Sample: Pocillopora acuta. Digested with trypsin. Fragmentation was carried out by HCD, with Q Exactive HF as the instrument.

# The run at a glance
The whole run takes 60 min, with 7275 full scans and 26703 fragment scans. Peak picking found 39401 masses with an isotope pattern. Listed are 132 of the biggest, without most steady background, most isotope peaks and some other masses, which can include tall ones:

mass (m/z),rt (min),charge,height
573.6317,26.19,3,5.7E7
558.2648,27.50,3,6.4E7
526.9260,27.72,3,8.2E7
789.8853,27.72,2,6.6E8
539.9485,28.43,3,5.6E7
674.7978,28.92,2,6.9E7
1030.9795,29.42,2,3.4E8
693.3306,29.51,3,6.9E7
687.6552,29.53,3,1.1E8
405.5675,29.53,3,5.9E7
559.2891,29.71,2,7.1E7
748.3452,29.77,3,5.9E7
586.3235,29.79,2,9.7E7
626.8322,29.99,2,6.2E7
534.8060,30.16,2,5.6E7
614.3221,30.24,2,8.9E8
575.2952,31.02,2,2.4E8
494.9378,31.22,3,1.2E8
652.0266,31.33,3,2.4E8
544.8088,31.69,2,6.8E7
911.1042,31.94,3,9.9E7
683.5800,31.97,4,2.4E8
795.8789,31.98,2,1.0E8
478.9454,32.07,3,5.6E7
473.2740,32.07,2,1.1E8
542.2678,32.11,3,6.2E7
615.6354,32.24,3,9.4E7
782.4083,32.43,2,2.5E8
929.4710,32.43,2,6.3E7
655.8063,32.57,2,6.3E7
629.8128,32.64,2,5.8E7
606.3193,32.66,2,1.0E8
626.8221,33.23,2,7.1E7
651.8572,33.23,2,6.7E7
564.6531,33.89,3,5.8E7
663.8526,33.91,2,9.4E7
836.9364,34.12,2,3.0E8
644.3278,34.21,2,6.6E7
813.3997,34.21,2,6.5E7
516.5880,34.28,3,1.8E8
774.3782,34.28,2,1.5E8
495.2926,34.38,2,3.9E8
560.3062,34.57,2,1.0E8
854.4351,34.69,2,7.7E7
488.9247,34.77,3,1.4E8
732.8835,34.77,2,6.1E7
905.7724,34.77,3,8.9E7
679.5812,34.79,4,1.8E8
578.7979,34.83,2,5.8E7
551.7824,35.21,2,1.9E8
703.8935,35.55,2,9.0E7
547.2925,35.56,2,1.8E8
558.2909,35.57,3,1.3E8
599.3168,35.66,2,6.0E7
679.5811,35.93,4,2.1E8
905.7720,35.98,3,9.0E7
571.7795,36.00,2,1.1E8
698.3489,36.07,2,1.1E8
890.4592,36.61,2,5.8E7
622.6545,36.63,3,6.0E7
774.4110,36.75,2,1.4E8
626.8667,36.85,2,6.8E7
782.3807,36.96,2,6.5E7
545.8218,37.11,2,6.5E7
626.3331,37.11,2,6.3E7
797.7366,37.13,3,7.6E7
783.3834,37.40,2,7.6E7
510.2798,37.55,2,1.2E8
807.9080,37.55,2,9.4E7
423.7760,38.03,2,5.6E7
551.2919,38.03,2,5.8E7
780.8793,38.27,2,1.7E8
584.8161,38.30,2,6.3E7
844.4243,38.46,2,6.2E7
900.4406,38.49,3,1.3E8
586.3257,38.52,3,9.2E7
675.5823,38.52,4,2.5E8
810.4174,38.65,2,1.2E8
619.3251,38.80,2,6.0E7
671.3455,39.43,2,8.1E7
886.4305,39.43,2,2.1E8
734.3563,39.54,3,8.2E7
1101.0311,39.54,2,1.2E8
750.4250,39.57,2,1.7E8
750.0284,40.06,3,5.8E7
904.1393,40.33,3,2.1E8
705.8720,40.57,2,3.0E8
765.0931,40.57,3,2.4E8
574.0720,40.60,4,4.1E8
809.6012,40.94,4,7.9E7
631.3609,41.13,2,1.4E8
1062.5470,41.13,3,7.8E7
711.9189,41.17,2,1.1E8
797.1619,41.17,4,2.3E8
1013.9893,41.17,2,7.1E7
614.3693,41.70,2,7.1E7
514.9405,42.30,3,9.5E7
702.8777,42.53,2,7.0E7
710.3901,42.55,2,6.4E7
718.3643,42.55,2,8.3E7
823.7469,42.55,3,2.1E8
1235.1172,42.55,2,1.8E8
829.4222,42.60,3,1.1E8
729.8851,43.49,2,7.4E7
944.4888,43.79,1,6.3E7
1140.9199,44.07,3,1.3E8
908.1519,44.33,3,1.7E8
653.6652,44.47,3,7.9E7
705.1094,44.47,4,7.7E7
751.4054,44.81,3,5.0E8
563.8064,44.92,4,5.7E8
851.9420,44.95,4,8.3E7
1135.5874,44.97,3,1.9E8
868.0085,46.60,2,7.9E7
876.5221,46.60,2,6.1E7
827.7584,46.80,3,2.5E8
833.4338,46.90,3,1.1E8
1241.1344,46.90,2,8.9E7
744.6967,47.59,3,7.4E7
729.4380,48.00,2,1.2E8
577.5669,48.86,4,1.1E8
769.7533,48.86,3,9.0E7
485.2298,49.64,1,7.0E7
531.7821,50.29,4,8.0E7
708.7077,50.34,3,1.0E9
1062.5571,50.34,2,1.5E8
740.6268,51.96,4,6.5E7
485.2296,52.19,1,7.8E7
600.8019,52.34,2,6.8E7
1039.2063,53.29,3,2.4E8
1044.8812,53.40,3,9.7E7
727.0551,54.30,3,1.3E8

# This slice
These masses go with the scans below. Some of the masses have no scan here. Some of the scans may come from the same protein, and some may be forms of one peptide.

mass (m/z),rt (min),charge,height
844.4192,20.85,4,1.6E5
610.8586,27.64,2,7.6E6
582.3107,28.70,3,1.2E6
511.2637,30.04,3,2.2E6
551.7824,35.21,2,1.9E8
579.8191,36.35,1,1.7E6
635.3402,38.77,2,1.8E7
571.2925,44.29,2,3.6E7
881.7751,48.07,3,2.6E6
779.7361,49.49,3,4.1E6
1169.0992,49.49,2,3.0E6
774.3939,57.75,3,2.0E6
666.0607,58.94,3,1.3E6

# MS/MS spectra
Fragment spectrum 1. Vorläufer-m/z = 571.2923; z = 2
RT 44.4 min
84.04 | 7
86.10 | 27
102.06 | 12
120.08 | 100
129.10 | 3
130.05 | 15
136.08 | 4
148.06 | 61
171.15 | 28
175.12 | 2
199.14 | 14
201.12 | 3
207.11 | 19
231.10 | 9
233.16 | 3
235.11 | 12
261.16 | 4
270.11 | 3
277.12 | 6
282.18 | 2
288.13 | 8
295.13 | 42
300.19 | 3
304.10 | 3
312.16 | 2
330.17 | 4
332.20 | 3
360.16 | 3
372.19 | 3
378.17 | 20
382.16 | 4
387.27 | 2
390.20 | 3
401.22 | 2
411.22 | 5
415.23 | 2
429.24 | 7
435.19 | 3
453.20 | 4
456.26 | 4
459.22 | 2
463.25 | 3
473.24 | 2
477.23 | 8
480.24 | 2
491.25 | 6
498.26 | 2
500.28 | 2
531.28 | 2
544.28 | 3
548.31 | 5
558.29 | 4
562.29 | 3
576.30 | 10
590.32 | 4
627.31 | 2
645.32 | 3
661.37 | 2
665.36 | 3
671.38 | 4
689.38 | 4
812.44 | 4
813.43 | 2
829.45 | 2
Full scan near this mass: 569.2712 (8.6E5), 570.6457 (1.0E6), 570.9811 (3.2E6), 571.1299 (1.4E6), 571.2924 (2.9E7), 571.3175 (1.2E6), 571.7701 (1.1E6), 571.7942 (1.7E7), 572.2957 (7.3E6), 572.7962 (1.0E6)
Peak assignments: 148.06 = y1 +E; 295.13 = y2 +F; 382.16 = y3 +S; 453.20 = y4 +A; 199.14 = b2 +VV; 300.19 = b3 +T; 429.24 = b4 +E; 576.30 = b5 +F; 689.38 = b6 +I; 130.05 = y1-H2O; 277.12 = y2-H2O; 435.19 = y4-H2O; 282.18 = b3-H2O; 411.22 = b4-H2O; 558.29 = b5-H2O; 671.38 = b6-H2O; 829.45 = b8-H2O; 171.15 = a2; 548.31 = a5; 562.29 = p-H2O²⁺; 201.12 = internal VT; 207.11 = internal SF-CO; 231.10 = internal TE; 233.16 = internal FI-CO; 235.11 = internal SF; 261.16 = internal FI; 312.16 = internal VTE-H2O; 330.17 = internal VTE; 332.20 = internal FIA; 360.16 = internal TEF-H2O; 372.19 = internal EFI-H2O; 378.17 = internal TEF; 390.20 = internal EFI; 477.23 = internal VTEF; 491.25 = internal TEFI; 84.04 = Imm-E-H2O; 86.10 = Imm-L/I; 102.06 = Imm-E; 120.08 = Imm-F
Ranking:
#1 VVTEFIASFE, probability 0.99
Protein: ATP synthase subunit alpha (PMEA_00011103, A0AAU9VMV7, Pocillopora meandrina)

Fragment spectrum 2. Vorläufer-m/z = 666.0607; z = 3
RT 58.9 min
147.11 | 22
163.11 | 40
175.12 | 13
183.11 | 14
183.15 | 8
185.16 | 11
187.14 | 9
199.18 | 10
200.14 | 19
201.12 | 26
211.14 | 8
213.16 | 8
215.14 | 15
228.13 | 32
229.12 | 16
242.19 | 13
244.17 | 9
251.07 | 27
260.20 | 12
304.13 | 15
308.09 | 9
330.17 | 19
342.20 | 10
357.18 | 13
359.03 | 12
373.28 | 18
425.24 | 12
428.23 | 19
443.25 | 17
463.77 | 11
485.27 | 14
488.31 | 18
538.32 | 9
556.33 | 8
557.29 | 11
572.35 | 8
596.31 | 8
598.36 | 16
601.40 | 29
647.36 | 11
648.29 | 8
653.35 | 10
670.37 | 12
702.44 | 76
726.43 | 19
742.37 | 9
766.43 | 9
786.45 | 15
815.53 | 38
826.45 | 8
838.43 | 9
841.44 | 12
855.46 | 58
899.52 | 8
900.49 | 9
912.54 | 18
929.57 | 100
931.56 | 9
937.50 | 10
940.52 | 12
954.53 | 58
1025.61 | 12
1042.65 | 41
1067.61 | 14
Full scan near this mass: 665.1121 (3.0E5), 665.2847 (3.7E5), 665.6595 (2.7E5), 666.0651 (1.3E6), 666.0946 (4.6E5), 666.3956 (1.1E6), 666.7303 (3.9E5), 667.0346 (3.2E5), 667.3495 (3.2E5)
Peak assignments: 147.11 = y1 +K; 260.20 = y2 +L; 373.28 = y3 +L; 187.14 = y3²⁺; 488.31 = y4 +D; 601.40 = y5 +L; 702.44 = y6 +T; 815.53 = y7 +L; 929.57 = y8 +N; 1042.65 = y9 +I; 242.19 = b2 +LK; 485.27 = b4 +QD; 598.36 = b5 +L; 726.43 = b6 +Q; 855.46 = b7 +E; 428.23 = b7²⁺; 954.53 = b8 +V; 1067.61 = b9 +I; 912.54 = y8-NH3; 1025.61 = y9-NH3; 838.43 = b7-NH3; 937.50 = b8-NH3; 185.16 = internal VI-CO; 200.14 = internal IN-CO; 201.12 = internal DL-CO; 213.16 = internal VI; 215.14 = internal LT; 228.13 = internal IN; 229.12 = internal DL; 330.17 = internal TLD; 342.20 = internal EVI; 357.18 = internal QDL; 443.25 = internal LTLD
Ranking:
#1 LKQDLQEVINLTLDLLK, probability 0.99
Protein: Survival of motor neuron-related-splicing factor 30 (pdam_00023540, A0A3M6TLP1, Pocillopora damicornis)

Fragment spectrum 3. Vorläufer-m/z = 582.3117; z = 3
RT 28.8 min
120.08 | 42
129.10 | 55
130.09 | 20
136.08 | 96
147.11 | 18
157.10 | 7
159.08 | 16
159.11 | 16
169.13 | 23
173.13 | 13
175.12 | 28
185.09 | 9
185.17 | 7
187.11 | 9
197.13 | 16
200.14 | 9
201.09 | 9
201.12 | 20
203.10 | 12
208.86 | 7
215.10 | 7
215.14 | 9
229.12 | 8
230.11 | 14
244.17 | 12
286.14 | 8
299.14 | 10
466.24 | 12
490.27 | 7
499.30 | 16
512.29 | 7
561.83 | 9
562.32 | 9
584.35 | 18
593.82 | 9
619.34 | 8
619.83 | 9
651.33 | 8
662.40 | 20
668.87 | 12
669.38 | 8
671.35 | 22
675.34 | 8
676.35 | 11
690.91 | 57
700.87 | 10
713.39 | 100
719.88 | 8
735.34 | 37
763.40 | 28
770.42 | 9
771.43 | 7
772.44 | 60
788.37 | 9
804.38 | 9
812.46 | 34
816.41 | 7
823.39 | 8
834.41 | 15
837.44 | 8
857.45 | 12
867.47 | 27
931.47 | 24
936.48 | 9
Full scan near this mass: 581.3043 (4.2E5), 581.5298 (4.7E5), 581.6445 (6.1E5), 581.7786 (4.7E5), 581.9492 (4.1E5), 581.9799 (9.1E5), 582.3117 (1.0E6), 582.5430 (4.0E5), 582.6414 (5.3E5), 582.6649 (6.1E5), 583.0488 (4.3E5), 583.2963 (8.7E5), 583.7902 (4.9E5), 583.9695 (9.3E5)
Peak assignments: 175.12 = y1 +R; 735.34 = y7; 834.41 = y8 +V; 931.47 = y9 +P; 466.24 = y9²⁺; 499.30 = b5; 713.39 = b7 +VD; 812.46 = b8 +V; 671.35 = y7-CH4SO; 770.42 = y8-CH4SO; 816.41 = y8-H2O; 867.47 = y9-CH4SO; 230.11 = internal TGA; 286.14 = internal VGE
Ranking:
#1 RTGAIVDVPVGEGM[Oxidation]LGR at M+2, probability 0.90
Protein: ATP synthase subunit alpha (PMEA_00011103, A0AAU9VMV7, Pocillopora meandrina)

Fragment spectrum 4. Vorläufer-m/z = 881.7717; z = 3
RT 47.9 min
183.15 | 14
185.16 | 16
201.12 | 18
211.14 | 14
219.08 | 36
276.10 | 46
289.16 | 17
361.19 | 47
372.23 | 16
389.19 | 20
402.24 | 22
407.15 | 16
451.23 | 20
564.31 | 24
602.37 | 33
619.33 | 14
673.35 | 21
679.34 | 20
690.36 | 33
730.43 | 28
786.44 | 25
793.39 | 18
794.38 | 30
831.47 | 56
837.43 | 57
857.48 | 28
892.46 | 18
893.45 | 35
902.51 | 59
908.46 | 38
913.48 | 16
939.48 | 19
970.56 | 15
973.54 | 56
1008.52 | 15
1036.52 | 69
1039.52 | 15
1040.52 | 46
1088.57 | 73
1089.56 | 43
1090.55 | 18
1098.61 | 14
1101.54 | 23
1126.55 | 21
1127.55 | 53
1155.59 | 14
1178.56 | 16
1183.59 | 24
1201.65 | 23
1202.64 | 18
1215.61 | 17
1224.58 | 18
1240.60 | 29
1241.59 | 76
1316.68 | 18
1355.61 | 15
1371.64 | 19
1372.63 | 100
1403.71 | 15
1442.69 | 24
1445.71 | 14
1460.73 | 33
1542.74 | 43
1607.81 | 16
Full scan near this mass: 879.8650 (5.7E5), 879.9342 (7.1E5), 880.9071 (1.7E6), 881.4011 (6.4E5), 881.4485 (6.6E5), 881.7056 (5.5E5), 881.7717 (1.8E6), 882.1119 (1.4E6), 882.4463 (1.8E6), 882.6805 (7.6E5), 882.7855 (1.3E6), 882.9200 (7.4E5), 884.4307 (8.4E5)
Peak assignments: 289.16 = y2 +NR; 402.24 = y3 +L; 602.37 = y5 +SL; 730.43 = y6 +Q; 831.47 = y7 +T; 902.51 = y8 +A; 973.54 = y9 +A; 1088.57 = y10 +D; 1201.65 = y11 +L; 1316.68 = y12 +D; 1403.71 = y13 +S; 1460.73 = y14 +G; 1607.81 = y15 +F; 619.33 = b5; 690.36 = b6 +A; 837.43 = b7 +F; 908.46 = b8 +A; 1036.52 = b9 +Q; 1183.59 = b10 +F; 1240.60 = b11 +G; 1039.52 = y20-H2O²⁺; 1089.56 = y21-NH3²⁺; 1008.52 = a9; 1155.59 = a10; 201.12 = internal SL; 361.19 = internal AAFA
Ranking:
#1 YREVAAFAQFGSDLDAATQSLLNR, probability 0.99
Protein: ATP synthase subunit alpha (PMEA_00011103, A0AAU9VMV7, Pocillopora meandrina)

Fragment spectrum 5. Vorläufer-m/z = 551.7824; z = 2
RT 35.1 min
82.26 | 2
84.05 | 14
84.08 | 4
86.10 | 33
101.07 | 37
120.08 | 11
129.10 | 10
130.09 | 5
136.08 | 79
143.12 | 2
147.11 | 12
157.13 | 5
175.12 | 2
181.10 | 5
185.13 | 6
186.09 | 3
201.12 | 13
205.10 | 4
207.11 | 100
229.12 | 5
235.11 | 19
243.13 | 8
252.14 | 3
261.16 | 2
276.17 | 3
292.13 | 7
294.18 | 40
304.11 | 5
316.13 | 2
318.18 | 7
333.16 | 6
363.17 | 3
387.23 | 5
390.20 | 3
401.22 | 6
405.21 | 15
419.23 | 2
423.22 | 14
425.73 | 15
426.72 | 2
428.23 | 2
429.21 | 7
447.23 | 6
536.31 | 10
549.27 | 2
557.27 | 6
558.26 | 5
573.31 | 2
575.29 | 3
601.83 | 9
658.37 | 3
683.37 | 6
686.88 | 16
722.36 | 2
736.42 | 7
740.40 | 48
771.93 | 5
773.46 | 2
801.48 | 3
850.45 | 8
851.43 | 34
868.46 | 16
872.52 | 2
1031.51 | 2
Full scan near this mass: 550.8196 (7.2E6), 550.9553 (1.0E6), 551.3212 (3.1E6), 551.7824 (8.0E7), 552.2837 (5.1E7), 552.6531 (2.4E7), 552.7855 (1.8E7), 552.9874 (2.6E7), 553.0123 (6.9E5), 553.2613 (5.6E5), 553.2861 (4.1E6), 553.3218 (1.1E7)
Peak assignments: none made
Ranking: not identified

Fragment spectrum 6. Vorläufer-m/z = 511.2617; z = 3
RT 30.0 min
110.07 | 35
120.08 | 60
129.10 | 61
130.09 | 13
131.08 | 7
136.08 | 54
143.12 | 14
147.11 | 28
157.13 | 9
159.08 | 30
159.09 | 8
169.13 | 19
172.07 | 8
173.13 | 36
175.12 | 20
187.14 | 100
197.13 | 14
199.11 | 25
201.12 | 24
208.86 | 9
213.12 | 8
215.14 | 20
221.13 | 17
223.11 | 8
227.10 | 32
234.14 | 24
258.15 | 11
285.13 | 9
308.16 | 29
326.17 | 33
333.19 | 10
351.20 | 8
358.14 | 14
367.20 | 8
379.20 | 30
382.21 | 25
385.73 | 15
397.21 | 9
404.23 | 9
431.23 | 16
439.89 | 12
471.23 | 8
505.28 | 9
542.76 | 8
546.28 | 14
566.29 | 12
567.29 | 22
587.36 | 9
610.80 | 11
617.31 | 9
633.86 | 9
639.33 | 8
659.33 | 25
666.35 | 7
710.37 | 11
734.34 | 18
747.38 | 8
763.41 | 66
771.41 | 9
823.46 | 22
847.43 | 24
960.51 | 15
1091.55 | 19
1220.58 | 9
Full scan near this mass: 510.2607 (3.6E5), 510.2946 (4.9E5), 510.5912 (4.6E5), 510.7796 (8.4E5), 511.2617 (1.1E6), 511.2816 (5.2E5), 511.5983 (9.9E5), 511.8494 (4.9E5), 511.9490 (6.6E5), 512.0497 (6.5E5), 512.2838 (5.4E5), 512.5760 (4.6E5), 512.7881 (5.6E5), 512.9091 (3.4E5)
Peak assignments: 147.11 = y1 +K; 234.14 = y2 +S; 505.28 = y4 +RD; 734.34 = y6 +ND; 847.43 = y7 +L; 960.51 = y8 +L; 1091.55 = y9 +M; 546.28 = y9²⁺; 610.80 = y10²⁺ +E; 659.33 = y11²⁺ +P; 439.89 = y11³⁺; 215.14 = b2 +TL; 129.10 = y1-H2O; 130.09 = y1-NH3; 197.13 = b2-H2O; 187.14 = a2; 358.14 = internal PEM; 471.23 = internal LPEM
Ranking:
#1 TLPEMLLNDRDSK, probability 0.90
Protein: VWFA domain-containing protein (pdam_00008052, A0A3M6TE67, Pocillopora damicornis)
Probably co-isolated: TGVPVYAWK, charge 2, m/z 510.78; its peaks: 159.08 = b2; 258.15 = b3; 333.19 = y2; 404.23 = y3; 567.29 = y4; 763.41 = y6

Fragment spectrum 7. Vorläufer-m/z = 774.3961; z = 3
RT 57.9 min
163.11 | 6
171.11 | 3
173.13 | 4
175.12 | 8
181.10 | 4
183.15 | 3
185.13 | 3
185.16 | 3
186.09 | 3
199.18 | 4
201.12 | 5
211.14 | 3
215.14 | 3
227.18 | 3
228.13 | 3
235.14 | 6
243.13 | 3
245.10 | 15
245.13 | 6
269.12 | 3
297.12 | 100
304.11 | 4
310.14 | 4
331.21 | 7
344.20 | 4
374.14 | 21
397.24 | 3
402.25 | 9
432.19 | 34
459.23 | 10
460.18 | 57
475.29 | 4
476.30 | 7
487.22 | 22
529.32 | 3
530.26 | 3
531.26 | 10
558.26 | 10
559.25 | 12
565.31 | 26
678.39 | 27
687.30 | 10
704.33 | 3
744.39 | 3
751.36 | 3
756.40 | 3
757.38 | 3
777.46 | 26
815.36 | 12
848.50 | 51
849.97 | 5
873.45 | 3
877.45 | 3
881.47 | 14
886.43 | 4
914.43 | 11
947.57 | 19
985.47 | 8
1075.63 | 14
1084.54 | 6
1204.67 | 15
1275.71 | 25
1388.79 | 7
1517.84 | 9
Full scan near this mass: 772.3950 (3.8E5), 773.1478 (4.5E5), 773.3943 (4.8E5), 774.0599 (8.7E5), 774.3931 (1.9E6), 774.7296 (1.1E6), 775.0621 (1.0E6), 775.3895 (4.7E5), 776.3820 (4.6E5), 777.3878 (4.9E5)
Peak assignments: 175.12 = y1 +R; 331.21 = y3 +GV; 402.25 = y4 +A; 565.31 = y5 +Y; 678.39 = y6 +I; 777.46 = y7 +V; 848.50 = y8 +A; 947.57 = y9 +V; 1075.63 = y10 +Q; 1204.67 = y11 +E; 1275.71 = y12 +A; 1388.79 = y13 +I; 1517.84 = y14 +E; 186.09 = b2 +QG; 297.12 = b3-NH3; 460.18 = b4-NH3; 559.25 = b5-NH3; 171.11 = internal VA; 185.13 = internal IA; 215.14 = internal EI-CO; 228.13 = internal QV; 243.13 = internal EI
Ranking:
#1 QGQYVPMEIAEQVAVIYAGVR, probability 0.90
Protein: ATP synthase subunit alpha (PMEA_00011103, A0AAU9VMV7, Pocillopora meandrina)

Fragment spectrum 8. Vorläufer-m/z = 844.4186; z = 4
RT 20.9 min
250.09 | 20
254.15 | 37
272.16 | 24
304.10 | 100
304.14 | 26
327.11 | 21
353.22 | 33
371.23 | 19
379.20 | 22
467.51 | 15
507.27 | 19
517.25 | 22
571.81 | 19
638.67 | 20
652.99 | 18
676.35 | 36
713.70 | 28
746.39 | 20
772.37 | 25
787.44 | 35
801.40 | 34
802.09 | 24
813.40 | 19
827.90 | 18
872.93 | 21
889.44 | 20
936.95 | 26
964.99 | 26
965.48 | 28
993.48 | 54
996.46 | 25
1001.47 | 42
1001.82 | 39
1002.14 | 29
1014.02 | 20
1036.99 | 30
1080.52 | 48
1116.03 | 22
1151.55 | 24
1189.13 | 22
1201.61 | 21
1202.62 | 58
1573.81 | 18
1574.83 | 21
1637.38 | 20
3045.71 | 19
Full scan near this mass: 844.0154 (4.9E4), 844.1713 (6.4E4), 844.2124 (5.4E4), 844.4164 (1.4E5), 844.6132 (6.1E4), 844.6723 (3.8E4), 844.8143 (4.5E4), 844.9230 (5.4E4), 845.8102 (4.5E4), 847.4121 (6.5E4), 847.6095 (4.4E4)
Peak assignments: none made
Ranking: no confident match

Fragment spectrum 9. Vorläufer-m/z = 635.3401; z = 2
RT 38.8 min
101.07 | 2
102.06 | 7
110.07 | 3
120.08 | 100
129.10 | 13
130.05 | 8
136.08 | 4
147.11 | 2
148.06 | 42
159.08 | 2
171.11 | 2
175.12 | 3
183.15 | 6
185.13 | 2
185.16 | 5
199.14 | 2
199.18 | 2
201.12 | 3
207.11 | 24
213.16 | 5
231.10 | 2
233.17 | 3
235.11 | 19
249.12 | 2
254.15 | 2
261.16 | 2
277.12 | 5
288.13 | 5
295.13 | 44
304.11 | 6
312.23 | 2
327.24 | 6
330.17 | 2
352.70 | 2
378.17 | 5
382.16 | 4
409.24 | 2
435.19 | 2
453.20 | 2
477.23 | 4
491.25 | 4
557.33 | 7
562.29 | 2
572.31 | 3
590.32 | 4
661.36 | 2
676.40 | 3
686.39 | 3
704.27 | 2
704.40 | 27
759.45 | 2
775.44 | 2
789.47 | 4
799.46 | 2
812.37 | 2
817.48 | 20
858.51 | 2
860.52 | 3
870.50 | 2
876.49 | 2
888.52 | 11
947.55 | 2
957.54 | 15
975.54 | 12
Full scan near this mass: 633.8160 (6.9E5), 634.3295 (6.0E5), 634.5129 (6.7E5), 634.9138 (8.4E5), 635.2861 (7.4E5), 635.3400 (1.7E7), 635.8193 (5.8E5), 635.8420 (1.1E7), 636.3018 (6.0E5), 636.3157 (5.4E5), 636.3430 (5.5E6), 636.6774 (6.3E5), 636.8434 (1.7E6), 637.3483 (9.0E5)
Compared with scan 1, this peptide measures about 128.10 Da heavier. The peaks in common include that scan's y1, y2, y3 and y4. Shifted by that mass: scan 1's b2 to 327.24 (b3 here), b4 to 557.33 (b5 here), b5 to 704.40 (b6 here), b6 to 817.48 (b7 here).
Peak assignments: 148.06 = y1 +E; 295.13 = y2 +F; 382.16 = y3 +S; 453.20 = y4 +A; 327.24 = b3 +KVV; 557.33 = b5 +TE; 704.40 = b6 +F; 352.70 = b6²⁺; 817.48 = b7 +I; 409.24 = b7²⁺; 888.52 = b8 +A; 975.54 = b9 +S; 130.05 = y1-H2O; 277.12 = y2-H2O; 435.19 = y4-H2O; 686.39 = b6-H2O; 870.50 = b8-H2O; 957.54 = b9-H2O; 676.40 = a6; 860.52 = a8; 159.08 = internal AS; 185.13 = internal IA; 199.14 = internal VV; 201.12 = internal VT; 207.11 = internal SF-CO; 231.10 = internal TE; 233.17 = internal FI-CO; 235.11 = internal SF; 261.16 = internal FI; 330.17 = internal VTE; 378.17 = internal TEF; 477.23 = internal VTEF; 491.25 = internal TEFI; 102.06 = Imm-E; 120.08 = Imm-F
Ranking:
#1 KVVTEFIASFE, probability 0.99
Protein: ATP synthase subunit alpha (PMEA_00011103, A0AAU9VMV7, Pocillopora meandrina)

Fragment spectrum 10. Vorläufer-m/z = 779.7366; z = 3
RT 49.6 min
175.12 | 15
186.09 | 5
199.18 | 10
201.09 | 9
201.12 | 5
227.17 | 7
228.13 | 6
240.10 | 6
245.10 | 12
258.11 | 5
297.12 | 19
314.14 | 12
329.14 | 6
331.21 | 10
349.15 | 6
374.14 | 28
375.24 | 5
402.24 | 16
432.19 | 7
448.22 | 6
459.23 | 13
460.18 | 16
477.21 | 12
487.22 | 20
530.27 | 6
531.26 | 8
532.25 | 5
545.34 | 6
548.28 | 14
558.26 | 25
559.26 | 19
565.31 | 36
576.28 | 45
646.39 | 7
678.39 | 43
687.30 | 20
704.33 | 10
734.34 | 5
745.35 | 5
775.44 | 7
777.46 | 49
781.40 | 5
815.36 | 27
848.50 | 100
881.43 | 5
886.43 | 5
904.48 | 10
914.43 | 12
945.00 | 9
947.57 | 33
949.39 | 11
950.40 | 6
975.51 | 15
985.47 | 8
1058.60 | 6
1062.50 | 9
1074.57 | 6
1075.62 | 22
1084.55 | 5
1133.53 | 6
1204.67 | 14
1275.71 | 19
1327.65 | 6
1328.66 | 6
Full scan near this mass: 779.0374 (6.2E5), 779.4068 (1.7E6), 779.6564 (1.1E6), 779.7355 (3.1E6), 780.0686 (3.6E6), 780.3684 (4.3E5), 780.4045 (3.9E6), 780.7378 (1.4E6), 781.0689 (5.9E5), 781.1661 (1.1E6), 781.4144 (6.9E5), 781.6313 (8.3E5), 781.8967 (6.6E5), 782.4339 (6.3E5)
Compared with scan 7, this peptide measures about 16.02 Da heavier. Shared peaks include that scan's y5, y6, y7, y8, y9, y10, y11 and y12.
Peak assignments: 175.12 = y1 +R; 331.21 = y3 +GV; 402.24 = y4 +A; 565.31 = y5 +Y; 678.39 = y6 +I; 777.46 = y7 +V; 848.50 = y8 +A; 947.57 = y9 +V; 1075.62 = y10 +Q; 1204.67 = y11 +E; 1275.71 = y12 +A; 186.09 = b2 +QG; 314.14 = b3 +Q; 477.21 = b4 +Y; 576.28 = b5 +V; 1062.50 = b9; 1133.53 = b10 +A; 548.28 = y5-NH3; 1058.60 = y10-NH3; 297.12 = b3-NH3; 460.18 = b4-NH3; 558.26 = b5-H2O; 559.26 = b5-NH3; 201.09 = internal AE; 228.13 = internal QV; 240.10 = internal EQ-H2O; 245.10 = internal PM[Oxidation]; 258.11 = internal EQ; 329.14 = internal AEQ; 349.15 = internal GQY; 374.14 = internal PM[Oxidation]E; 448.22 = internal GQYV; 487.22 = internal PM[Oxidation]EI; 687.30 = internal PM[Oxidation]EIAE
Ranking:
#1 QGQYVPM[Oxidation]EIAEQVAVIYAGVR, probability 0.99
Protein: ATP synthase subunit alpha (PMEA_00011103, A0AAU9VMV7, Pocillopora meandrina)
Probably co-isolated: ILTVEDHYIEGGIGETVAAAVAEETGITVR, charge 4, m/z 779.16; its peaks: 227.17 = b2; 375.24 = y3; 545.34 = y5; 646.39 = y6; 775.44 = y7; 975.51 = y9; 1074.57 = y10; 1327.65 = b12

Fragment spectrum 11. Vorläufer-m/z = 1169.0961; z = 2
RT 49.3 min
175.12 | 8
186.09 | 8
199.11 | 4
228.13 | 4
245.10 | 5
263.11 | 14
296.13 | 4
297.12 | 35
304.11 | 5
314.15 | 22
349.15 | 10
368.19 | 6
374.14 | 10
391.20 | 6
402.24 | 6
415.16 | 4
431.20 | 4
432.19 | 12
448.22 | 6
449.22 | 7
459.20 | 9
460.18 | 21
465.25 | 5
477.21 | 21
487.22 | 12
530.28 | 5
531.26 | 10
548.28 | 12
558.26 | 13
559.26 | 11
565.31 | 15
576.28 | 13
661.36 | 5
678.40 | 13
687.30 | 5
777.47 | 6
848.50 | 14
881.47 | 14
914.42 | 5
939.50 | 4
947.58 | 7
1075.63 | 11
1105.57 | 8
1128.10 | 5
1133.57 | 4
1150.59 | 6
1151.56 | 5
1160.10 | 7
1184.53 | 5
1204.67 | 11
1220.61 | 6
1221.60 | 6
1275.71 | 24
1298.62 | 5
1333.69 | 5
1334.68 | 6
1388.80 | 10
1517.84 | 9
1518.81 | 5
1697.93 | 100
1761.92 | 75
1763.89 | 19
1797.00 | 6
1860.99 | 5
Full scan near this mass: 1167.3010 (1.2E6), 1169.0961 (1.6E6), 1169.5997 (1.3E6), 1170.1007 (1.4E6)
Same neutral mass as scan 10, at another charge and at about the same time. The peaks in common include scan 10's y5, y6, y7, y8, y9, y10, y11 and y12.
Peak assignments: 175.12 = y1 +R; 402.24 = y4 +AGV; 565.31 = y5 +Y; 678.40 = y6 +I; 777.47 = y7 +V; 848.50 = y8 +A; 947.58 = y9 +V; 1075.63 = y10 +Q; 1204.67 = y11 +E; 1275.71 = y12 +A; 1388.80 = y13 +I; 1517.84 = y14 +E; 1761.92 = y16 +PM[Oxidation]; 881.47 = y16²⁺; 1860.99 = y17 +V; 186.09 = b2 +QG; 314.15 = b3 +Q; 477.21 = b4 +Y; 576.28 = b5 +V; 548.28 = y5-NH3; 1697.93 = y16-CH4SO; 1797.00 = y17-CH4SO; 296.13 = b3-H2O; 297.12 = b3-NH3; 459.20 = b4-H2O; 460.18 = b4-NH3; 558.26 = b5-H2O; 559.26 = b5-NH3; 449.22 = a4; 1160.10 = p-H2O²⁺; 228.13 = internal QV; 245.10 = internal PM[Oxidation]; 349.15 = internal GQY; 374.14 = internal PM[Oxidation]E; 391.20 = internal QYV; 448.22 = internal GQYV; 487.22 = internal PM[Oxidation]EI; 687.30 = internal PM[Oxidation]EIAE
Ranking:
#1 QGQYVPM[Oxidation]EIAEQVAVIYAGVR, probability 0.99
Protein: ATP synthase subunit alpha (PMEA_00011103, A0AAU9VMV7, Pocillopora meandrina)

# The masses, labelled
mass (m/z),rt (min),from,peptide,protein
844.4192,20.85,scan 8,unknown,-
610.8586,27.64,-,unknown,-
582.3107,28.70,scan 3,RTGAIVDVPVGEGM[Oxidation]LGR at M+2,ATP synthase subunit alpha (A0AAU9VMV7)
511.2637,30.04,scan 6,TLPEMLLNDRDSK,VWFA domain-containing protein (A0A3M6TE67)
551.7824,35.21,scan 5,unknown,-
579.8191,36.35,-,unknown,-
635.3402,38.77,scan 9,KVVTEFIASFE,ATP synthase subunit alpha (A0AAU9VMV7)
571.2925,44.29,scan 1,VVTEFIASFE,ATP synthase subunit alpha (A0AAU9VMV7)
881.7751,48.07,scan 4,YREVAAFAQFGSDLDAATQSLLNR,ATP synthase subunit alpha (A0AAU9VMV7)
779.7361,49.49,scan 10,QGQYVPM[Oxidation]EIAEQVAVIYAGVR,ATP synthase subunit alpha (A0AAU9VMV7)
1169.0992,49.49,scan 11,QGQYVPM[Oxidation]EIAEQVAVIYAGVR,ATP synthase subunit alpha (A0AAU9VMV7)
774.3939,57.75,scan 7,QGQYVPMEIAEQVAVIYAGVR,ATP synthase subunit alpha (A0AAU9VMV7)
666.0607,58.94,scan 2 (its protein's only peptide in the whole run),LKQDLQEVINLTLDLLK,Survival of motor neuron-related-splicing factor 30 (A0A3M6TLP1) (rests on one peptide)

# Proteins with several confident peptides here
- Scans 1, 3, 4, 7, 9, 10 and 11: 5 peptides of ATP synthase subunit alpha (PMEA_00011103, A0AAU9VMV7, Pocillopora meandrina). These scans cover residues 133-149, 440-463, 473-493 and 542-552 of its 552 residues.